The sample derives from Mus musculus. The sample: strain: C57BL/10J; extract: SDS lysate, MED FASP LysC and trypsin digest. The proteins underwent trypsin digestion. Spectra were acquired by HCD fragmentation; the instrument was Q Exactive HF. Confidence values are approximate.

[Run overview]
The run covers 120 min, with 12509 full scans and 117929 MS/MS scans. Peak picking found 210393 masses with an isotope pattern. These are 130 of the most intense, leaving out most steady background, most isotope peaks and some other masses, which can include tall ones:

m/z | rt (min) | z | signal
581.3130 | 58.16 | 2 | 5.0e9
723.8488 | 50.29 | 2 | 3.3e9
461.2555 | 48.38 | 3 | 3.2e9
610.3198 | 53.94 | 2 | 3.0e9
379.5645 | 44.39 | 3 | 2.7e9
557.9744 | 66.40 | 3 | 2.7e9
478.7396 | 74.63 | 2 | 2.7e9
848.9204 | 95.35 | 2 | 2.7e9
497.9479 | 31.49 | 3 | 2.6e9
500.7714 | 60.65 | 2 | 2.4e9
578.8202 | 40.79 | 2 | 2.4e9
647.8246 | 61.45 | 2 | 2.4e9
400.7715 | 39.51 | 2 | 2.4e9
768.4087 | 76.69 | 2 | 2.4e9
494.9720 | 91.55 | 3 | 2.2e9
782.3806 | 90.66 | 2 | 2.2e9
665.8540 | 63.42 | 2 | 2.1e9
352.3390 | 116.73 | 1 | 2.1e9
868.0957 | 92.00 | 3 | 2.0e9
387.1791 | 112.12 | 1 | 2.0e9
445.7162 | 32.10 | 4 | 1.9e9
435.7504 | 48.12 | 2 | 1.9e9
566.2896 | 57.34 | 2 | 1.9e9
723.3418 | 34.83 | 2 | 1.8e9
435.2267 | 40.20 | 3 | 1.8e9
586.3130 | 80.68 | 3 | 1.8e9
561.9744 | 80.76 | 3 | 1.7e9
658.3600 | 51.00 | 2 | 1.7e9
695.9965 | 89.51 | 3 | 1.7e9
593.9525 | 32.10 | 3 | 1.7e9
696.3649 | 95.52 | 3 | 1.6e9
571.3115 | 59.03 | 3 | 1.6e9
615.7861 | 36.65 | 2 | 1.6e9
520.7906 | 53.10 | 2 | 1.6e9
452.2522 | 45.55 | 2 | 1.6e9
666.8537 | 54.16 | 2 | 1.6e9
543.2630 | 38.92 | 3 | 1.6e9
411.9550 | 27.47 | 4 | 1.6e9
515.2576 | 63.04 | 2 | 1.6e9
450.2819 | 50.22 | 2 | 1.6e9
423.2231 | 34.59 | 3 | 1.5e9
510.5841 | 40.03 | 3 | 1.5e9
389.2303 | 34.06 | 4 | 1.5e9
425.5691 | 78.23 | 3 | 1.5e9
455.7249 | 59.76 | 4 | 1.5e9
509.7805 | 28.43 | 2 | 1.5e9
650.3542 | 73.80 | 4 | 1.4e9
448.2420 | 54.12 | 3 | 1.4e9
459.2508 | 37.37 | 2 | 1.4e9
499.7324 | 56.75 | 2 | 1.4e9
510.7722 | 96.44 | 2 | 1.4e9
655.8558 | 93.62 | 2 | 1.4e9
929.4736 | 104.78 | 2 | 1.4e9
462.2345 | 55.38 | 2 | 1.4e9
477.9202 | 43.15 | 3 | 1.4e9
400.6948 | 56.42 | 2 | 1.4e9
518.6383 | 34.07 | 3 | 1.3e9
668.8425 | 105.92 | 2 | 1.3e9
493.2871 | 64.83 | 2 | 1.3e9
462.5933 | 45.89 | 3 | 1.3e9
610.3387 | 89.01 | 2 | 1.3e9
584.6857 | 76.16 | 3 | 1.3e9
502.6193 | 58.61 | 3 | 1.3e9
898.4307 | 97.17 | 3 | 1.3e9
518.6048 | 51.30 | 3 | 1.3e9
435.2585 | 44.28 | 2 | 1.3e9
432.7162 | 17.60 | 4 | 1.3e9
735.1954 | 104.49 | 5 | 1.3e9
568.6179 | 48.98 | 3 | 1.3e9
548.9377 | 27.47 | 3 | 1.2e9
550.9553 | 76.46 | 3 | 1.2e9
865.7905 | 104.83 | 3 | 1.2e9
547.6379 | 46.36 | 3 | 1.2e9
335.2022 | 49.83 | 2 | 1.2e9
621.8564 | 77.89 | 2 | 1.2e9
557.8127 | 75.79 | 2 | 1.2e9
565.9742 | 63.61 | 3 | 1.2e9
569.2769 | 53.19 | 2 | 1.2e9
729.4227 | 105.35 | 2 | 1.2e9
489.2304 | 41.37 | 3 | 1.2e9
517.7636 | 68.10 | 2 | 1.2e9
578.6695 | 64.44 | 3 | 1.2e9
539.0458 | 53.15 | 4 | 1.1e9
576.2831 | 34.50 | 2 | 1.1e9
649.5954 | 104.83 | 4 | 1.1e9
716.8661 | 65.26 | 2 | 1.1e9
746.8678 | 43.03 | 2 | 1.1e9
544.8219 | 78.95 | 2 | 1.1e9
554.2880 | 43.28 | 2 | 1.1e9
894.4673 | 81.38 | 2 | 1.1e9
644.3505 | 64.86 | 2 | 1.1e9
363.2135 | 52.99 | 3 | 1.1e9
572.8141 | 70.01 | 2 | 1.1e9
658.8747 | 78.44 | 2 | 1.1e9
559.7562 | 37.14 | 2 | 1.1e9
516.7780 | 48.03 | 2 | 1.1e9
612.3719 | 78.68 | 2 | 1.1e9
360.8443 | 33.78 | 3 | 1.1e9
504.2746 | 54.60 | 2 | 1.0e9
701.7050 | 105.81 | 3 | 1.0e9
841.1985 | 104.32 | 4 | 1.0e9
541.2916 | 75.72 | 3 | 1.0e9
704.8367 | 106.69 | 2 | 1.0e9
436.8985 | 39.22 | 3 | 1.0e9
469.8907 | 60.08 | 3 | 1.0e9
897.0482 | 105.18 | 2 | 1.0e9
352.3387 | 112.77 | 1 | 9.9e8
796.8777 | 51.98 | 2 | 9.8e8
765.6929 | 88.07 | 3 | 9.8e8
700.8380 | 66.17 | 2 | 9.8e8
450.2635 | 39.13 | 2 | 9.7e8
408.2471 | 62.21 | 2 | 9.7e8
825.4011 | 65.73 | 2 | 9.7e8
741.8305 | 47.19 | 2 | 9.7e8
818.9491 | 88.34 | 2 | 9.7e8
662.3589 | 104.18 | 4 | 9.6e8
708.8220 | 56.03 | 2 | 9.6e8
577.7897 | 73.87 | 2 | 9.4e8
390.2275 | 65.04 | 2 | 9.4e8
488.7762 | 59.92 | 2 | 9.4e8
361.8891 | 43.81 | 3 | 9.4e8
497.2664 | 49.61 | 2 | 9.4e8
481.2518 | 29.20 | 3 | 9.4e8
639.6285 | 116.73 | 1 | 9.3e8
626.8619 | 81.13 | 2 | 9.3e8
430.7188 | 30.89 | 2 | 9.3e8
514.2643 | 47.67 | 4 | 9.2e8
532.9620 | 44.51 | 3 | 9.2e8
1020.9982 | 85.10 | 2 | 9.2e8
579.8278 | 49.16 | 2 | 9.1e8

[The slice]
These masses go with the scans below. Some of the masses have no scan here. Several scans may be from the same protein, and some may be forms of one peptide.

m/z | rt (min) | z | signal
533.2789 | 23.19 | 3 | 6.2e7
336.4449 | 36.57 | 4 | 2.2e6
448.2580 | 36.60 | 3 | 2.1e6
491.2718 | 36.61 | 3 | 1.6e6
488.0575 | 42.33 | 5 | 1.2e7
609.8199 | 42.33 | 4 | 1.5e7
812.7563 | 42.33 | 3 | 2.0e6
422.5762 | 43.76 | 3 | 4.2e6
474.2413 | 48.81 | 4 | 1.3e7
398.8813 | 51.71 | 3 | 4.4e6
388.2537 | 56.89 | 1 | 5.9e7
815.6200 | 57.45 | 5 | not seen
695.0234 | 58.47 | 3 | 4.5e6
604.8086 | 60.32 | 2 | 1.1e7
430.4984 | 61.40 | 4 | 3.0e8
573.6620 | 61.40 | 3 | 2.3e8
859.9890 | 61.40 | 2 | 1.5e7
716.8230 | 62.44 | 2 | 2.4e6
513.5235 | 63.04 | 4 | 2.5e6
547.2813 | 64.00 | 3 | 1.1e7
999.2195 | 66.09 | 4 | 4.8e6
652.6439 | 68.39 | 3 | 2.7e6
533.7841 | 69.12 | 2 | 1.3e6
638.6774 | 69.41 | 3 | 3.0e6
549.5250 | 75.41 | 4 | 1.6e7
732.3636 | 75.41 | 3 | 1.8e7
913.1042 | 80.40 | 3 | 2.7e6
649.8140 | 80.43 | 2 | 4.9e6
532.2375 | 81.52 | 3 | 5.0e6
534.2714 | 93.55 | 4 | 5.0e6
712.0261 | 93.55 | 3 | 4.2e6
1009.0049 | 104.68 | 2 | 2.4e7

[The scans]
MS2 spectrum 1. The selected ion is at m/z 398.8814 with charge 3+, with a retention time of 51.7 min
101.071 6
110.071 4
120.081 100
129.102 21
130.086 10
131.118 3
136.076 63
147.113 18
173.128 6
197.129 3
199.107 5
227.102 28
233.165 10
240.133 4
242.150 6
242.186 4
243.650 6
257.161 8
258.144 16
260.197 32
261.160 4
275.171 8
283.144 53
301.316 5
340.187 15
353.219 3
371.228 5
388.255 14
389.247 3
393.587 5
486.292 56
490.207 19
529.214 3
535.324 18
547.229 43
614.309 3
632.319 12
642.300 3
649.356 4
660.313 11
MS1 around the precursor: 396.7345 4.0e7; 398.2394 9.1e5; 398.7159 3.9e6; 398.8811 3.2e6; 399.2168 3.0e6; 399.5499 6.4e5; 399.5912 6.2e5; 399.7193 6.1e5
Assignment: RMSDGLFLQK
ID confidence: 99%
Runners-up: none close
Source protein: Isocitrate dehydrogenase [NAD] subunit alpha, mitochondrial (Idh3a, Q9D6R2)
Identified fragments:
- 120.081: imm. F
- 547.229: b5
- 129.102: y1-H2O
- 490.207: b4
- 147.113: y1
- 535.324: y4
- 258.144: y2-NH3
- 388.255: y3
- 632.319: a6
- 660.313: b6
- 233.165: internal LF-CO
- 130.086: y1-NH3
- 257.161: y2-H2O
- 275.171: y2
- 101.071: imm. Q
- 242.150: internal LQ
- 371.228: y3-NH3
- 261.160: internal LF
- 529.214: b5-H2O
- 642.300: b6-H2O
- 353.219: y6²⁺

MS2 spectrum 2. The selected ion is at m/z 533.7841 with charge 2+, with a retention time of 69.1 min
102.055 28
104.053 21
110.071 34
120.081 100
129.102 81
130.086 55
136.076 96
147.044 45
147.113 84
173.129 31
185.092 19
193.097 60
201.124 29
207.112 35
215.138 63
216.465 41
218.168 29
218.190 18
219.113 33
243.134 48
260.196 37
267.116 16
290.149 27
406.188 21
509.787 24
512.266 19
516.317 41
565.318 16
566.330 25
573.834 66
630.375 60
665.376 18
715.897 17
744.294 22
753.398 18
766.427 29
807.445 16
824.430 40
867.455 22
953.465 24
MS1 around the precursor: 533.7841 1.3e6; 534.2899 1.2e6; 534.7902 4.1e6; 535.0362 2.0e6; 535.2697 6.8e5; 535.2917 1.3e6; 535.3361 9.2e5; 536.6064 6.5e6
Assignment: IEAACFATIK
ID confidence: 99%
Runners-up: none close
Source protein: Isocitrate dehydrogenase [NAD] subunit alpha, mitochondrial (Idh3a, Q9D6R2)
Identified fragments:
- 120.081: imm. F
- 147.113: y1
- 129.102: y1-H2O
- 215.138: a2
- 130.086: y1-NH3
- 243.134: b2
- 824.430: y8
- 260.196: y2
- 102.055: imm. E
- 953.465: y9
- 753.398: y7

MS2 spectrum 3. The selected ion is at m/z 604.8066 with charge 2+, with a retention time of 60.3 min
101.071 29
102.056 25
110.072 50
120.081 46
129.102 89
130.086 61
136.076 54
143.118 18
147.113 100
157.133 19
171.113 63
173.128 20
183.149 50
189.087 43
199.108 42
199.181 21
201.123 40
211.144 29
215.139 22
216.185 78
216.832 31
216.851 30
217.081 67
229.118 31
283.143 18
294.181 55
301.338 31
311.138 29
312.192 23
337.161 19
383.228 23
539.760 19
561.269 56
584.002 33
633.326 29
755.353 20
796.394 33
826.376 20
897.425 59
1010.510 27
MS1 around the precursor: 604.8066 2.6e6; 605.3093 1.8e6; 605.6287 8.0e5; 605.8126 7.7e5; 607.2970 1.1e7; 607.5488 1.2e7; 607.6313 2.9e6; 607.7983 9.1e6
Assignment: TPIAAGHPSMNL
ID confidence: 90%
Runners-up: none close
Source protein: Isocitrate dehydrogenase [NAD] subunit alpha, mitochondrial (Idh3a, Q9D6R2)
Identified fragments:
- 171.113: a2
- 897.425: y9
- 561.269: y5
- 294.181: b3-H2O
- 110.072: imm. H
- 199.108: b2
- 229.118: y2-NH3
- 1010.510: y10
- 312.192: b3
- 383.228: b4
- 755.353: y7
- 337.161: internal AAGH

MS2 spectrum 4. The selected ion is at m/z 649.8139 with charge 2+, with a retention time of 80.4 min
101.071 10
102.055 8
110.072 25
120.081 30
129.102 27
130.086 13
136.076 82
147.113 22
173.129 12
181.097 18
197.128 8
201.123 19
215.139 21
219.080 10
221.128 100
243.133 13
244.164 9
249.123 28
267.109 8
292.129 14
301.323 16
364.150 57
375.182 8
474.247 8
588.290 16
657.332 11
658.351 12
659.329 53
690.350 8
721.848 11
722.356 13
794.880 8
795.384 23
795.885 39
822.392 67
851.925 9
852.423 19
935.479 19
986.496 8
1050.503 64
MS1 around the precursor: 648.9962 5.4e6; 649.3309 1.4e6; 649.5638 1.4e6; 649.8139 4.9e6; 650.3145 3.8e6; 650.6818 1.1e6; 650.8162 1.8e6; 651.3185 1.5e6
Assignment: TFDLYANVRPC
ID confidence: 99%
Runners-up: none close
Source protein: Isocitrate dehydrogenase [NAD] subunit alpha, mitochondrial (Idh3a, Q9D6R2)
Identified fragments:
- 221.128: a2
- 136.076: imm. Y
- 822.392: y7
- 1050.503: y9
- 364.150: b3
- 659.329: y6
- 120.081: imm. F
- 249.123: b2
- 935.479: y8
- 588.290: y5
- 219.080: y2
- 375.182: y3
- 474.247: y4

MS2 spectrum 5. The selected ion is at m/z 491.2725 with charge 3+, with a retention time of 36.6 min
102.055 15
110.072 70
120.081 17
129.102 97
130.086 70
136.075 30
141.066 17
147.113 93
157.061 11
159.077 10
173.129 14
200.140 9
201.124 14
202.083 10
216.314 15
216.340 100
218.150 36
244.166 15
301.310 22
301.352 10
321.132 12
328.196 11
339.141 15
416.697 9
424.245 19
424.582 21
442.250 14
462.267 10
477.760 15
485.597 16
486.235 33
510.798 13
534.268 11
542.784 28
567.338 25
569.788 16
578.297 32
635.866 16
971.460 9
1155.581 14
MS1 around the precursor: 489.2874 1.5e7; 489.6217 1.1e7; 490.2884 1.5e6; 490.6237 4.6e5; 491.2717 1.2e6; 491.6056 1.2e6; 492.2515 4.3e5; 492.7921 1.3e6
Assignment: SNHLYREAIAVAK
ID confidence: 99%
Runners-up: none close
Source protein: Gem-associated protein 5 (Gemin5, Q8BX17)
Identified fragments:
- 129.102: y1-H2O
- 147.113: y1
- 130.086: y1-NH3
- 110.072: imm. H
- 218.150: y2
- 486.235: b8²⁺
- 578.297: b10²⁺
- 136.075: imm. Y
- 542.784: b9²⁺
- 567.338: y10²⁺
- 424.582: y11³⁺ iso1
- 424.245: y11³⁺
- 569.788: b10-NH3²⁺
- 485.597: precursor-NH3³⁺
- 635.866: y11²⁺
- 102.055: imm. E
- 339.141: b3
- 1155.581: b10
- 201.124: y2-NH3
- 510.798: y9²⁺
- 321.132: b3-H2O
- 534.268: b9-NH3²⁺
- 202.083: b2
- 971.460: b8
- 200.140: y2-H2O

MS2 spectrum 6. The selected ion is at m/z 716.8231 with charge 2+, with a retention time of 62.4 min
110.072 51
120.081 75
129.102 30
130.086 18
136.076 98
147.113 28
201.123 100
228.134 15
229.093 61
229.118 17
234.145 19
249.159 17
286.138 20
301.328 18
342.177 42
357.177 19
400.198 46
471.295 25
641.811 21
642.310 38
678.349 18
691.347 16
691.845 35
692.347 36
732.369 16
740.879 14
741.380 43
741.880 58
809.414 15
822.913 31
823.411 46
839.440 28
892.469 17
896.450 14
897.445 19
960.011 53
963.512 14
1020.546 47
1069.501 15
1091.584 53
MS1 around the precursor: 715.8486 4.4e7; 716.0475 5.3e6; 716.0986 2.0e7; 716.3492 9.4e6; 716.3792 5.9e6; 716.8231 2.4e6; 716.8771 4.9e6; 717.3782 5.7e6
Assignment: QCFYEDITQGTK
ID confidence: 60%
Runners-up: anything else (40%)
Source protein: Transmembrane emp24 domain-containing protein 7 (Tmed7, D3YZZ5), if the peptide is right
Identified fragments:
- 136.076: imm. Y
- 120.081: imm. F
- 129.102: y1-H2O
- 147.113: y1
- 130.086: y1-NH3

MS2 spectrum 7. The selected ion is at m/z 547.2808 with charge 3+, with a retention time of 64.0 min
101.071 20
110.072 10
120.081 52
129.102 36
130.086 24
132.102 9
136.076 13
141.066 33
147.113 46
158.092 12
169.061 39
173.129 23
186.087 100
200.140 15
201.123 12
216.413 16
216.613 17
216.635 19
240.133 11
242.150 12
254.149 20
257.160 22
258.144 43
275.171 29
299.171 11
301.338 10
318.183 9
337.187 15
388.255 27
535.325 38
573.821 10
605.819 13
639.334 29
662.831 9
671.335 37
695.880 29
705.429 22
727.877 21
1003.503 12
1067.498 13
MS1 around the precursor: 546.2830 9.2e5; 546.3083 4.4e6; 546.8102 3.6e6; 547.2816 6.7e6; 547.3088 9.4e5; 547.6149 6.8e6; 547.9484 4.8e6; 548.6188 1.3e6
Against scan 1, the neutral mass is about 445.20 Da heavier. Shared peaks include scan 1's y1, y2, y3 and y4.
Assignment: ANIMRM[+15.9949]SDGLFLQK
ID confidence: 90%
Runners-up: ANIM[+15.9949]RMSDGLFLQK (5%)
The peaks do not settle the modification site.
Source protein: Isocitrate dehydrogenase [NAD] subunit alpha, mitochondrial (Idh3a, Q9D6R2)
Identified fragments (first sequence):
- 186.087: b2
- 120.081: imm. F
- 147.113: y1
- 258.144: y2-NH3
- 169.061: b2-NH3
- 535.325: y4
- 671.335: y11²⁺
- 129.102: y1-H2O
- 275.171: y2
- 639.334: y11-CH4SO²⁺
- 695.880: y12-CH4SO²⁺
- 388.255: y3
- 130.086: y1-NH3
- 705.429: y6
- 257.160: y2-H2O
- 727.877: y12²⁺
- 101.071: imm. Q
- 605.819: y10²⁺
- 158.092: a2
- 242.150: internal LQ
- 299.171: b3
- 318.183: internal GLF

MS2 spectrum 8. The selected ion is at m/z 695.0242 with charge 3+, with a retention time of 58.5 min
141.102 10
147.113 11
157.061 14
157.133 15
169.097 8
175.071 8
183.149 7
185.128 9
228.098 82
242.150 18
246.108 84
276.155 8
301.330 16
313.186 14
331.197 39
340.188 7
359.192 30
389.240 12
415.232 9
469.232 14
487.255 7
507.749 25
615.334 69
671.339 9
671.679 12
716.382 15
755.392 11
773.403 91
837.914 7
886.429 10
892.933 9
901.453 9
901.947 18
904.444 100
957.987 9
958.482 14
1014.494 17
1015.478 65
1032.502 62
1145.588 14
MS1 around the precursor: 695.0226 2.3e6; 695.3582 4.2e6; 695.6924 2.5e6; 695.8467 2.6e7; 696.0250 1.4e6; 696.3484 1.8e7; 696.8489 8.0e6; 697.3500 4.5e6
Assignment: no peptide assigned

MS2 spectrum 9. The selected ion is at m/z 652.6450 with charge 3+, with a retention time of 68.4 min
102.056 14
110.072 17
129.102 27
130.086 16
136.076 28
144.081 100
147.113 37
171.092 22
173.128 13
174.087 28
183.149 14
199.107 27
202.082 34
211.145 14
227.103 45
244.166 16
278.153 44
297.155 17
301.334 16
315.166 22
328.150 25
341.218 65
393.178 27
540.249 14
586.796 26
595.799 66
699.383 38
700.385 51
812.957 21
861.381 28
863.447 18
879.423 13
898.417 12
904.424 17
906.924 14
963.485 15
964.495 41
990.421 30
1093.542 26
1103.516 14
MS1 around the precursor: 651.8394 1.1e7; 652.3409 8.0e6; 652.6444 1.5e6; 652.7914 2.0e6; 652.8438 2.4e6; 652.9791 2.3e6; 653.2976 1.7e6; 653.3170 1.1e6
Assignment: unassigned

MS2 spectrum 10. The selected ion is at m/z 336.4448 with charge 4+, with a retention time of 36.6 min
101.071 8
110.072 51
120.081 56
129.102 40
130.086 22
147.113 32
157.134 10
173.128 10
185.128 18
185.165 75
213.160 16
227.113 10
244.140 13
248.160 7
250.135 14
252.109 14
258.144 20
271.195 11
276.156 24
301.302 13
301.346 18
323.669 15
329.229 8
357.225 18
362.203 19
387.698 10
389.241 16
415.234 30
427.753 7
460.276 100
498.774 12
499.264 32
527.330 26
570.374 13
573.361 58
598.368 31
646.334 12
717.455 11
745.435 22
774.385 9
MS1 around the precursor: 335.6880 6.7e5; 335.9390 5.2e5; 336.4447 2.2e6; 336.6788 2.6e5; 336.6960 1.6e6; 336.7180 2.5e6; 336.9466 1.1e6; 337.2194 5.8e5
Assignment: VSRLLGAFHNTK
ID confidence: 99%
Runners-up: none close
Source protein: Isocitrate dehydrogenase [NAD] subunit alpha, mitochondrial (Idh3a, Q9D6R2)
Identified fragments:
- 120.081: imm. F
- 110.072: imm. H
- 129.102: y1-H2O
- 499.264: y4
- 147.113: y1
- 415.234: y11³⁺
- 130.086: y1-NH3
- 362.203: y3
- 357.225: internal SRL
- 323.669: y5²⁺
- 250.135: y4²⁺
- 646.334: y5
- 387.698: y7²⁺
- 774.385: y7
- 248.160: y2

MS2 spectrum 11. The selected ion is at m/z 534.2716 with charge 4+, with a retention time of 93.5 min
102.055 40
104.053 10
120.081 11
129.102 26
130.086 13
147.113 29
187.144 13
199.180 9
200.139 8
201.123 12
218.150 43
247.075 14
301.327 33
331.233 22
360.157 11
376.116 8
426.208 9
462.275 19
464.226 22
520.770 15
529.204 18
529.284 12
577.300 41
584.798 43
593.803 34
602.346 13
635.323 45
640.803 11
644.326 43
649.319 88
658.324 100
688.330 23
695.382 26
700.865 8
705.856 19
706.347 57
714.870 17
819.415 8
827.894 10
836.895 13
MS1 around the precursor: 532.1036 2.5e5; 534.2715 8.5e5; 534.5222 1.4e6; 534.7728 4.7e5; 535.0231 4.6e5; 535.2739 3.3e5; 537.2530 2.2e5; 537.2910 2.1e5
Assignment: ESRACLERIQELEDMLAK
ID confidence: 90%
Runners-up: none close
Source protein: Lamin-B1 (Lmnb1, P14733)
Identified fragments:
- 658.324: b11²⁺
- 649.319: b11-H2O²⁺
- 706.347: y6
- 218.150: y2
- 584.798: b10-H2O²⁺
- 577.300: y5
- 102.055: a1
- 593.803: b10²⁺
- 147.113: y1
- 129.102: y1-H2O
- 688.330: y6-H2O
- 331.233: y3
- 464.226: b8-H2O²⁺
- 462.275: y4
- 705.856: b12-H2O²⁺
- 714.870: b12²⁺
- 520.770: b9-H2O²⁺
- 247.075: internal DM
- 130.086: y1-NH3
- 836.895: b14²⁺
- 201.123: y2-NH3
- 360.157: internal DML
- 104.053: imm. M
- 827.894: b14-H2O²⁺
- 426.208: b4-H2O
- 376.116: internal EDM
- 819.415: y7
- 200.139: y2-H2O

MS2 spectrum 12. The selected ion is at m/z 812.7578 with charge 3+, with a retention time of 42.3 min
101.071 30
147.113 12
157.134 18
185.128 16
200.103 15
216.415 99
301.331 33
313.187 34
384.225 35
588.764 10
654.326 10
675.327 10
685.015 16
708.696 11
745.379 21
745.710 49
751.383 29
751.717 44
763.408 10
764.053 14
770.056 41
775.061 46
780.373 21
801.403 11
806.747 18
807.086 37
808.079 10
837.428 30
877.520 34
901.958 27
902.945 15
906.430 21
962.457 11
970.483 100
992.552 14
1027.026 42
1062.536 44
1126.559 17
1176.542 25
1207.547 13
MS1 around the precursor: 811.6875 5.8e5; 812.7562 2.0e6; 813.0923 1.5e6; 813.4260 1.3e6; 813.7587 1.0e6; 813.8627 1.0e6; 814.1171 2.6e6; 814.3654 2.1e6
Assignment: LAQALHEMREQHDAQVRLYK
ID confidence: 99%
Runners-up: none close
Source protein: Lamin-B1 (Lmnb1, P14733)
Identified fragments:
- 970.483: y15²⁺
- 775.061: y19³⁺
- 751.717: y18³⁺ iso1
- 1062.536: y17²⁺
- 1027.026: y16²⁺
- 807.086: precursor-NH3³⁺
- 384.225: b4
- 313.187: b3
- 877.520: y7
- 101.071: imm. Q
- 837.428: y13²⁺
- 751.383: y18³⁺
- 901.958: y14²⁺
- 780.373: b13²⁺
- 157.134: a2
- 806.747: precursor-H2O³⁺
- 1126.559: y18²⁺
- 185.128: b2
- 200.103: internal AQ
- 992.552: y8
- 147.113: y1
- 708.696: y17³⁺
- 654.326: b11²⁺
- 763.408: b7

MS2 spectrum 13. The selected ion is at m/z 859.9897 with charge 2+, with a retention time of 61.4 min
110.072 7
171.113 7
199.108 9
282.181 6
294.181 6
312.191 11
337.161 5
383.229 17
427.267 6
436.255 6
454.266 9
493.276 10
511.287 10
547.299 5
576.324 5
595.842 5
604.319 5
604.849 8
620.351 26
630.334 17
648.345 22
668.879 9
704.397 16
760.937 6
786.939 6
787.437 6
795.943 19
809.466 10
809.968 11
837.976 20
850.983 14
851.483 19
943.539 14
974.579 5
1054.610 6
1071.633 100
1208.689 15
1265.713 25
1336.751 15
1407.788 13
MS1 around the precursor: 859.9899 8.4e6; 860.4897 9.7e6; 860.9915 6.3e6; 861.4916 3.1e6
Compared with scan 3, this peptide measures about 510.37 Da heavier. The peaks in common include that scan's b2, b3 and b4. Moved by the same mass: that scan's y5 to 1071.633 (y9 here), y7 to 1265.713 (y11 here), y9 to 1407.788 (y13 here).
Assignment: TPIAAGHPSMNLLLRK
ID confidence: 99%
Runners-up: none close
Source protein: Isocitrate dehydrogenase [NAD] subunit alpha, mitochondrial (Idh3a, Q9D6R2)
Identified fragments:
- 1071.633: y9
- 620.351: a7
- 1265.713: y11
- 648.345: b7
- 851.483: precursor-NH3²⁺
- 630.334: b7-H2O
- 383.229: b4
- 704.397: y13²⁺
- 1336.751: y12
- 1208.689: y10
- 850.983: precursor-H2O²⁺
- 1407.788: y13
- 809.968: y15²⁺ iso1
- 312.191: b3
- 809.466: y15²⁺
- 493.276: b6-H2O
- 511.287: b6
- 454.266: b5
- 199.108: b2
- 668.879: y12²⁺
- 604.849: y10²⁺
- 110.072: imm. H
- 171.113: a2
- 294.181: b3-H2O
- 787.437: b15²⁺ iso1
- 760.937: y14²⁺
- 786.939: b15²⁺
- 436.255: b5-H2O
- 1054.610: y9-NH3
- 282.181: internal PIA
- 337.161: internal AAGH
- 974.579: y8
- 547.299: internal PIAAGH
- 595.842: y10-H2O²⁺

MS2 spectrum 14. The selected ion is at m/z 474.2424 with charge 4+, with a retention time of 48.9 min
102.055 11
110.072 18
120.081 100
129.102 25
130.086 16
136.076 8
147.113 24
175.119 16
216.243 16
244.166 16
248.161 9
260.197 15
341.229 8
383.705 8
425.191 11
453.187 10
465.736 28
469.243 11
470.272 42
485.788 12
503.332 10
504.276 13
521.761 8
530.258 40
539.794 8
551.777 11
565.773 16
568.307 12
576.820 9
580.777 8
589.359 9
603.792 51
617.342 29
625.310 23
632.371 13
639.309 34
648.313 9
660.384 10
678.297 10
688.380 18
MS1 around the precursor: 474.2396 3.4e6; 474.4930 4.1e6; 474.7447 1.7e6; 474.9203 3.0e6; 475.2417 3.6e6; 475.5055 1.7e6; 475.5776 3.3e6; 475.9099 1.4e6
Assignment: RIAEFAFEYARNNHR
ID confidence: 99%
Runners-up: none close
Source protein: Isocitrate dehydrogenase [NAD] subunit alpha, mitochondrial (Idh3a, Q9D6R2)
Identified fragments:
- 120.081: imm. F
- 603.792: y9²⁺
- 470.272: b4
- 530.258: y8²⁺
- 639.309: y10²⁺
- 617.342: b5
- 465.736: y7²⁺
- 110.072: imm. H
- 688.380: b6
- 175.119: y1
- 102.055: imm. E
- 660.384: a6
- 136.076: imm. Y
- 341.229: b3

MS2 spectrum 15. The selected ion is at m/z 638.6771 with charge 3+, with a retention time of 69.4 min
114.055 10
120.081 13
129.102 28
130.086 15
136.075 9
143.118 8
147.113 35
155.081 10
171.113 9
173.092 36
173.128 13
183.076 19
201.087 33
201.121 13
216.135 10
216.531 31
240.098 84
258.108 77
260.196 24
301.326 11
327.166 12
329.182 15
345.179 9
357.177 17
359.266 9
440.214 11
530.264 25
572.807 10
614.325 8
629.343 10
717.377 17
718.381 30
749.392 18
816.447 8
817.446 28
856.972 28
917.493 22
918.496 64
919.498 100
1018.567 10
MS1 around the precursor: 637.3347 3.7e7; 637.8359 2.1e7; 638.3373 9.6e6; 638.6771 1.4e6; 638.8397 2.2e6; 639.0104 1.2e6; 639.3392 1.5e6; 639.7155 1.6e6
Assignment: AECTARLPEASQSPLVLK with an M+1 precursor
ID confidence: 60%
Runners-up: anything else (40%)
Source protein: Metastasis-associated protein MTA1 (Mta1, Q8K4B0), if the peptide is right
Identified fragments:
- 173.092: a2
- 147.113: y1
- 201.087: b2
- 129.102: y1-H2O
- 856.972: y16²⁺
- 260.196: y2
- 183.076: b2-H2O
- 130.086: y1-NH3
- 359.266: y3

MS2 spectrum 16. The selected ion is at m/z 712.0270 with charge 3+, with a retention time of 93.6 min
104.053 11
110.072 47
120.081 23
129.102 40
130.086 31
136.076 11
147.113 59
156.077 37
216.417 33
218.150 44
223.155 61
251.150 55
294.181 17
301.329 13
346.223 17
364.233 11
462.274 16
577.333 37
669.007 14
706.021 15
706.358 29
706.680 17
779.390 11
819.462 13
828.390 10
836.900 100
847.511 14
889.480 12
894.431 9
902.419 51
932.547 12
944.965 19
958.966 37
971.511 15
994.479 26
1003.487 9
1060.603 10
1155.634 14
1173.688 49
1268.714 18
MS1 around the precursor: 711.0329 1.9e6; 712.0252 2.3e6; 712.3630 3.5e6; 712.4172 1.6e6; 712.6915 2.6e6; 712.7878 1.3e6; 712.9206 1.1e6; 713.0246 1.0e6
Same neutral mass as scan 11, at another charge and at about the same time. Recurring here: that scan's b14²⁺, y1, y2 and y4.
Assignment: ESRACLERIQELEDMLAK
ID confidence: 90%
Runners-up: none close
Source protein: Lamin-B1 (Lmnb1, P14733)
Identified fragments:
- 836.900: b14²⁺
- 147.113: y1
- 902.419: b15²⁺
- 218.150: y2
- 129.102: y1-H2O
- 958.966: b16²⁺
- 130.086: y1-NH3
- 706.358: precursor-H2O³⁺ iso1
- 994.479: b17²⁺
- 462.274: y4
- 706.021: precursor-H2O³⁺
- 669.007: y17³⁺
- 779.390: b13²⁺
- 104.053: imm. M
- 828.390: b14-NH3²⁺
Probable second peptide in the scan: HILQLIEPSVFK, charge 2, m/z 712.42; its peaks: b2 251.150, y2 294.181, b3 364.233, y5 577.333, y7 819.462, y8 932.547, y9 1060.603, y10 1173.688

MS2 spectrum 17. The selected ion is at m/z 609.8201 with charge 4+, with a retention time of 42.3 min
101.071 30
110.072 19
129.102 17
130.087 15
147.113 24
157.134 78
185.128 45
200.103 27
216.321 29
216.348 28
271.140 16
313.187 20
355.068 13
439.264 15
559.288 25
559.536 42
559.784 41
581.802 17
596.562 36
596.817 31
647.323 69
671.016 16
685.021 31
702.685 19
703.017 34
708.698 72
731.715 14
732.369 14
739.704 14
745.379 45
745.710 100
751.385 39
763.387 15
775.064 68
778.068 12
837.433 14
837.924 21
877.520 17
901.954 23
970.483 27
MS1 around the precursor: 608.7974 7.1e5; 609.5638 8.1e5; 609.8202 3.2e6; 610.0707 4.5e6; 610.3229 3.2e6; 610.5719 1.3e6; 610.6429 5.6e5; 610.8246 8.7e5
Same neutral mass as scan 12, at another charge and at about the same time. The peaks in common include scan 12's y1, y7, y13²⁺, y14²⁺, y15²⁺, y17³⁺, y18³⁺ and y19³⁺.
Assignment: LAQALHEMREQHDAQVRLYK
ID confidence: 90%
Runners-up: none close
Source protein: Lamin-B1 (Lmnb1, P14733)
Identified fragments:
- 157.134: a2
- 708.698: y17³⁺
- 647.323: y15³⁺
- 775.064: y19³⁺
- 185.128: b2
- 751.385: y18³⁺
- 685.021: y16³⁺
- 101.071: imm. Q
- 970.483: y15²⁺
- 200.103: internal AQ
- 147.113: y1
- 901.954: y14²⁺
- 313.187: b3
- 110.072: imm. H
- 877.520: y7
- 129.102: y1-H2O
- 271.140: internal AQA
- 439.264: y7²⁺
- 130.087: y1-NH3
- 837.433: y13²⁺

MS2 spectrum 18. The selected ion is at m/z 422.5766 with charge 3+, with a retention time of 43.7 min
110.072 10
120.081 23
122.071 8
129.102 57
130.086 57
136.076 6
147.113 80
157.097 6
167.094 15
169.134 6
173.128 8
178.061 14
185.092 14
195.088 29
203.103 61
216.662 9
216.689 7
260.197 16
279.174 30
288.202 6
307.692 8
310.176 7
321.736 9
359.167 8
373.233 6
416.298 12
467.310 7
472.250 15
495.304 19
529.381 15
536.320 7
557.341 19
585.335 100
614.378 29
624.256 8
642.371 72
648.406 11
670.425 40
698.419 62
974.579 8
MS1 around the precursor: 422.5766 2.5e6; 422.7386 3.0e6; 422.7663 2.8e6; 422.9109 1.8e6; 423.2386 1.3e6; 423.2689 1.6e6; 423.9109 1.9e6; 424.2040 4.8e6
Assignment: GHPSMNLLLRK
ID confidence: 98%
Runners-up: none close
Source protein: Isocitrate dehydrogenase [NAD] subunit alpha, mitochondrial (Idh3a, Q9D6R2)
Identified fragments:
- 147.113: y1
- 130.086: y1-NH3
- 129.102: y1-H2O
- 195.088: b2
- 167.094: a2
- 529.381: y4
- 416.298: y3
- 110.072: imm. H
- 321.736: y5²⁺
- 974.579: y8
- 624.256: b6
- 536.320: y9²⁺

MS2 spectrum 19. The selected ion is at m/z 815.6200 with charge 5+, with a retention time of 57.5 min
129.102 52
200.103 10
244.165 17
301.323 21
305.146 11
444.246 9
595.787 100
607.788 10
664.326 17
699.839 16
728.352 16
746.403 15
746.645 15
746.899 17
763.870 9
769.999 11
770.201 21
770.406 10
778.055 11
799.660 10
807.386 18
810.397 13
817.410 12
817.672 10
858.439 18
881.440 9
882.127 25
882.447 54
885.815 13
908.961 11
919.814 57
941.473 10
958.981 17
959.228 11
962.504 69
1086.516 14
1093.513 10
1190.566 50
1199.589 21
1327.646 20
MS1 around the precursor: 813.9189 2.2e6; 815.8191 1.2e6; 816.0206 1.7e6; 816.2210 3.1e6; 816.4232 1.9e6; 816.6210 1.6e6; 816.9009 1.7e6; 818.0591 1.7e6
Assignment: none found

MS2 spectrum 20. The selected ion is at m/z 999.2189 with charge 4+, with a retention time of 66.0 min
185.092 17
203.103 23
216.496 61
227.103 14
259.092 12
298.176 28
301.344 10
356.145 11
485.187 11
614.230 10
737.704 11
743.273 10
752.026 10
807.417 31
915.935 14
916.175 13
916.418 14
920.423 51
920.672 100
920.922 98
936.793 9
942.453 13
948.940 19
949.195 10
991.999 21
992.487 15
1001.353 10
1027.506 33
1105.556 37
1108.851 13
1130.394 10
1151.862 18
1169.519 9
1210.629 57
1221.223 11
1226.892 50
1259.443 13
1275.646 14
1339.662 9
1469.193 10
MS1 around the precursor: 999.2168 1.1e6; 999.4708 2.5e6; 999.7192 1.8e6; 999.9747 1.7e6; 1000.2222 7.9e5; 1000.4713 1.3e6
Assignment: TTIPEEEEEEEEEPIGVAVEEERFHQQGAPRASNK
ID confidence: 60%
Runners-up: anything else (40%)
Source protein: Lamin-B1 (Lmnb1, P14733), if the peptide is right
Identified fragments:
- 920.672: y32⁴⁺ iso1
- 920.922: y32⁴⁺ iso2
- 1210.629: y22²⁺
- 920.423: y32⁴⁺
- 1226.892: y32³⁺
- 1105.556: y20²⁺
- 1027.506: y18²⁺
- 807.417: y22³⁺
- 298.176: b3-H2O
- 203.103: b2
- 991.999: y17²⁺
- 185.092: b2-H2O
- 942.453: y16²⁺
- 356.145: internal PEE
- 485.187: internal PEEE
- 614.230: internal PEEEE
- 743.273: internal PEEEEE
- 1339.662: y24²⁺

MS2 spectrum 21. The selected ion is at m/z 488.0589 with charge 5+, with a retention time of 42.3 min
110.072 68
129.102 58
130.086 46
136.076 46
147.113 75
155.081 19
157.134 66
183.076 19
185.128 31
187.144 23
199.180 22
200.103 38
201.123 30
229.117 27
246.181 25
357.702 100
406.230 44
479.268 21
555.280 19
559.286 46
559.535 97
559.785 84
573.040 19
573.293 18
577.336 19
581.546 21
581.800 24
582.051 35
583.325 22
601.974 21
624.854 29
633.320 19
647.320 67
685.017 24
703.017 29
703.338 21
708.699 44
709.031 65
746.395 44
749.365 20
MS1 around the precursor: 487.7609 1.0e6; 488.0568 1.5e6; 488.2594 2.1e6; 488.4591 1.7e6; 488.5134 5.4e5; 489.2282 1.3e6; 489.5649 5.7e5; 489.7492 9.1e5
The same neutral mass as scan 12, in a different charge state and at about the same time. Shared peaks include that scan's b2, y1 and y17³⁺.
Assignment: LAQALHEMREQHDAQVRLYK
ID confidence: 90%
Runners-up: none close
Source protein: Lamin-B1 (Lmnb1, P14733)
Identified fragments:
- 147.113: y1
- 110.072: imm. H
- 647.320: y15³⁺
- 157.134: a2
- 709.031: y17³⁺ iso1
- 129.102: y1-H2O
- 130.086: y1-NH3
- 136.076: imm. Y
- 708.699: y17³⁺
- 406.230: y3-NH3
- 185.128: b2
- 685.017: y16³⁺

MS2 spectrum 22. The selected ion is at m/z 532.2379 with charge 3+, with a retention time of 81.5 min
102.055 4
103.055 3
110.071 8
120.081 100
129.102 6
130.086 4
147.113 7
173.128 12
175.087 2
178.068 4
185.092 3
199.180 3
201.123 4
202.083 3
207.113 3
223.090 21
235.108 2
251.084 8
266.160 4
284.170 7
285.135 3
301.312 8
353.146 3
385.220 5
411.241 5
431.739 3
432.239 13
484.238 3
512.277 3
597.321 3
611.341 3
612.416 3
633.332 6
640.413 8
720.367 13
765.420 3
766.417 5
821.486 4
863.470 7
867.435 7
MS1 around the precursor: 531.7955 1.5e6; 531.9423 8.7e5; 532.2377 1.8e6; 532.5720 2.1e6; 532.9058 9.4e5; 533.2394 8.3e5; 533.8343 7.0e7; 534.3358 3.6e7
Assignment: FCFSNEFSTFTHK
ID confidence: 99%
Runners-up: none close
Source protein: Transmembrane emp24 domain-containing protein 7 (Tmed7, D3YZZ5)
Identified fragments:
- 120.081: imm. F
- 223.090: a2
- 720.367: y6
- 251.084: b2
- 110.071: imm. H
- 284.170: y2
- 147.113: y1
- 867.435: y7
- 633.332: y5
- 129.102: y1-H2O
- 385.220: y3
- 102.055: imm. E
- 130.086: y1-NH3
- 266.160: y2-H2O
- 202.083: internal SN
- 207.113: internal FS-CO
- 235.108: internal FS

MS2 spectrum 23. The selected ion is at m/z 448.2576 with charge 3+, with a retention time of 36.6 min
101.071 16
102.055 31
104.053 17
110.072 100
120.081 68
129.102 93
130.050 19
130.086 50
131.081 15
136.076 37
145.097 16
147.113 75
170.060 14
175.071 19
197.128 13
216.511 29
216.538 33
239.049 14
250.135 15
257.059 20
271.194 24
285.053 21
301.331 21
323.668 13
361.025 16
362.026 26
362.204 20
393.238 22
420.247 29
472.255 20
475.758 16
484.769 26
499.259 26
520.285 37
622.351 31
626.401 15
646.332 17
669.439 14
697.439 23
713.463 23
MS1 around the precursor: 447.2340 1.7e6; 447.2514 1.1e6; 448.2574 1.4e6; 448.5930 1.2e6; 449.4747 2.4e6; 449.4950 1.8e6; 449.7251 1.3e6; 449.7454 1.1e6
The same neutral mass as scan 10, at another charge and at about the same time. Recurring here: that scan's y1, y3, y4, y4²⁺, y5 and y5²⁺.
Assignment: VSRLLGAFHNTK
ID confidence: 99%
Runners-up: none close
Source protein: Isocitrate dehydrogenase [NAD] subunit alpha, mitochondrial (Idh3a, Q9D6R2)
Identified fragments:
- 110.072: imm. H
- 129.102: y1-H2O
- 147.113: y1
- 120.081: imm. F
- 130.086: y1-NH3
- 622.351: y11²⁺
- 499.259: y4
- 697.439: b7
- 362.204: y3
- 646.332: y5
- 250.135: y4²⁺
- 626.401: b6
- 669.439: a7
- 323.668: y5²⁺

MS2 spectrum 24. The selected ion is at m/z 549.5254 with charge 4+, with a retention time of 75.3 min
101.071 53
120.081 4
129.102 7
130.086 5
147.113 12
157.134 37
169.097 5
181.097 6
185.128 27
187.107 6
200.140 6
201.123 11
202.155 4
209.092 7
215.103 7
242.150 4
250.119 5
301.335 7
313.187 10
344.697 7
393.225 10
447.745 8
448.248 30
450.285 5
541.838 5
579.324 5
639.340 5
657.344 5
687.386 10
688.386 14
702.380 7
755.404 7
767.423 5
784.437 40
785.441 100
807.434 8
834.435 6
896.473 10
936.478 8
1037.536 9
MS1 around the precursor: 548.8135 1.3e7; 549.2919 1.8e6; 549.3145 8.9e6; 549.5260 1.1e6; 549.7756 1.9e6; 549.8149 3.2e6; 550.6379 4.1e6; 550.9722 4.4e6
Assignment: VDLENRCQSLTEDLEFRK
ID confidence: 90%
Runners-up: none close
Source protein: Lamin-B1 (Lmnb1, P14733)
Identified fragments:
- 101.071: imm. Q
- 147.113: y1
- 1037.536: y8
- 936.478: y7
- 807.434: y6
- 215.103: b2
- 129.102: y1-H2O
- 187.107: a2
- 579.324: y4
- 130.086: y1-NH3
- 450.285: y3
- 120.081: imm. F

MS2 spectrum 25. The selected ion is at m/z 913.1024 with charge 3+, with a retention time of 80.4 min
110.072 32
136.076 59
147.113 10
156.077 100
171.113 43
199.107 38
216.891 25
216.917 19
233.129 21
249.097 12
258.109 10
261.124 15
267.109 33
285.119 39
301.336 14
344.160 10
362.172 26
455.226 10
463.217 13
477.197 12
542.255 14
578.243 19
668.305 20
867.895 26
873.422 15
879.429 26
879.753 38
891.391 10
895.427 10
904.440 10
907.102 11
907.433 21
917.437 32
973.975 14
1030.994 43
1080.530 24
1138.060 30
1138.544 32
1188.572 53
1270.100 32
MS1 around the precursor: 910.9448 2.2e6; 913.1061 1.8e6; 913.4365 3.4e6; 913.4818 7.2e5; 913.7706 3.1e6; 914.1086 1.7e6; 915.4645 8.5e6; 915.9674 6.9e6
Assignment: TPYTDVNIVTIRENTEGEYSGIEH
ID confidence: 99%
Runners-up: none close
Source protein: Isocitrate dehydrogenase [NAD] subunit alpha, mitochondrial (Idh3a, Q9D6R2)
Identified fragments:
- 156.077: y1
- 136.076: imm. Y
- 1188.572: y21²⁺
- 1030.994: y18²⁺
- 171.113: a2
- 285.119: y2
- 199.107: b2
- 267.109: y2-H2O
- 917.437: y16²⁺
- 1270.100: y22²⁺
- 110.072: imm. H
- 1138.060: y20²⁺
- 362.172: b3
- 867.895: y15²⁺
- 1080.530: y19²⁺
- 907.433: precursor-NH3³⁺
- 233.129: internal PY-CO
- 578.243: b5
- 261.124: internal PY
- 973.975: y17²⁺
- 542.255: y5
- 463.217: b4
- 477.197: internal PYTD
- 907.102: precursor-H2O³⁺
- 455.226: y4
- 891.391: y8
- 344.160: b3-H2O
- 904.440: b8

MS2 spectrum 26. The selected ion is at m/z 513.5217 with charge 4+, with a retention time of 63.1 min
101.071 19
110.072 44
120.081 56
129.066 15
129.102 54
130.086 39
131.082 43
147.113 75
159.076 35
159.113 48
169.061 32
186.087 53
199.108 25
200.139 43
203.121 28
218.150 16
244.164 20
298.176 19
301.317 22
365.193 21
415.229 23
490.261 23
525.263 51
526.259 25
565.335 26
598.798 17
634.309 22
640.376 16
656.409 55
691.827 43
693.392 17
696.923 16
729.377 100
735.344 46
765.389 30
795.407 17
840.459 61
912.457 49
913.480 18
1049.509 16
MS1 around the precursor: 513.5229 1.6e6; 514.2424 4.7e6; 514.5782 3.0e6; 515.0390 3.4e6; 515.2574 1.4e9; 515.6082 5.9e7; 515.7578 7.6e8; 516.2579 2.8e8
Assignment: APIQWEERNVTAIQGPGGK
ID confidence: 60%
Runners-up: anything else (40%)
Source protein: Isocitrate dehydrogenase [NAD] subunit alpha, mitochondrial (Idh3a, Q9D6R2), if the peptide is right
Identified fragments:
- 147.113: y1
- 129.102: y1-H2O
- 131.082: y3²⁺
- 130.086: y1-NH3
- 526.259: y6-NH3
- 415.229: y5
- 101.071: imm. Q

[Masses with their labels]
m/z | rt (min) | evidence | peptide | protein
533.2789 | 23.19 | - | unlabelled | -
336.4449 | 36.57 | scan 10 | VSRLLGAFHNTK | Idh3a
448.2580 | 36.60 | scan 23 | VSRLLGAFHNTK | Idh3a
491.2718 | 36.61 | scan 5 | SNHLYREAIAVAK | Gemin5
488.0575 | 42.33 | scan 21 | LAQALHEMREQHDAQVRLYK | Lmnb1
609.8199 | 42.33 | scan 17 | LAQALHEMREQHDAQVRLYK | Lmnb1
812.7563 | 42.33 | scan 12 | LAQALHEMREQHDAQVRLYK | Lmnb1
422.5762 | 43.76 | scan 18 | GHPSMNLLLRK | Idh3a
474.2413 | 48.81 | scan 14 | RIAEFAFEYARNNHR | Idh3a
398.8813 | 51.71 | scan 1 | RMSDGLFLQK | Idh3a
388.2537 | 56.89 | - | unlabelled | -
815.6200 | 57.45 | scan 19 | unlabelled | -
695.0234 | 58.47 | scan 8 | unlabelled | -
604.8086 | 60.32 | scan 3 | TPIAAGHPSMNL | Idh3a
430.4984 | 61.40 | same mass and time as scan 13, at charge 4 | TPIAAGHPSMNLLLRK | Idh3a
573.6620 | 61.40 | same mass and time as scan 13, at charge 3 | TPIAAGHPSMNLLLRK | Idh3a
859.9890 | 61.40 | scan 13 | TPIAAGHPSMNLLLRK | Idh3a
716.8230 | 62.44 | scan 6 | QCFYEDITQGTK (uncertain) | Tmed7, if the peptide is right
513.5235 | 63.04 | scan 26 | APIQWEERNVTAIQGPGGK (uncertain) | Idh3a, if the peptide is right
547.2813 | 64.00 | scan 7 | ANIMRM[+15.9949]SDGLFLQK (site uncertain) | Idh3a
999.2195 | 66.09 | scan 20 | TTIPEEEEEEEEEPIGVAVEEERFHQQGAPRASNK (uncertain) | Lmnb1, if the peptide is right
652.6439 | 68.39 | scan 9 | unlabelled | -
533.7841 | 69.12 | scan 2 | IEAACFATIK | Idh3a
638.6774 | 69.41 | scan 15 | AECTARLPEASQSPLVLK with an M+1 precursor (uncertain) | Mta1, if the peptide is right
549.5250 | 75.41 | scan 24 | VDLENRCQSLTEDLEFRK | Lmnb1
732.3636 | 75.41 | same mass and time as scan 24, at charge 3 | VDLENRCQSLTEDLEFRK | Lmnb1
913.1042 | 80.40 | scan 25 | TPYTDVNIVTIRENTEGEYSGIEH | Idh3a
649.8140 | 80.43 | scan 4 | TFDLYANVRPC | Idh3a
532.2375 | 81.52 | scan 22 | FCFSNEFSTFTHK | Tmed7
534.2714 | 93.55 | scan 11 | ESRACLERIQELEDMLAK | Lmnb1
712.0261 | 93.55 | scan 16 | ESRACLERIQELEDMLAK | Lmnb1
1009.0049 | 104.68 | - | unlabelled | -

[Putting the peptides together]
- Scans 1, 2, 3, 4, 7, 10, 13, 14, 18, 23 and 25: 10 peptides of Isocitrate dehydrogenase [NAD] subunit alpha, mitochondrial (Idh3a, Q9D6R2). These scans cover residues 10-21, 101-127, 135-158, 178-192, 201-214 and 327-336 of its 366 residues. Scan 26 may belong here too.
- Scans 11, 12, 16, 17, 21 and 24: 3 peptides of Lamin-B1 (Lmnb1, P14733). These scans cover residues 193-210, 243-262 and 314-331 of its 588 residues. Scan 20 may belong here too.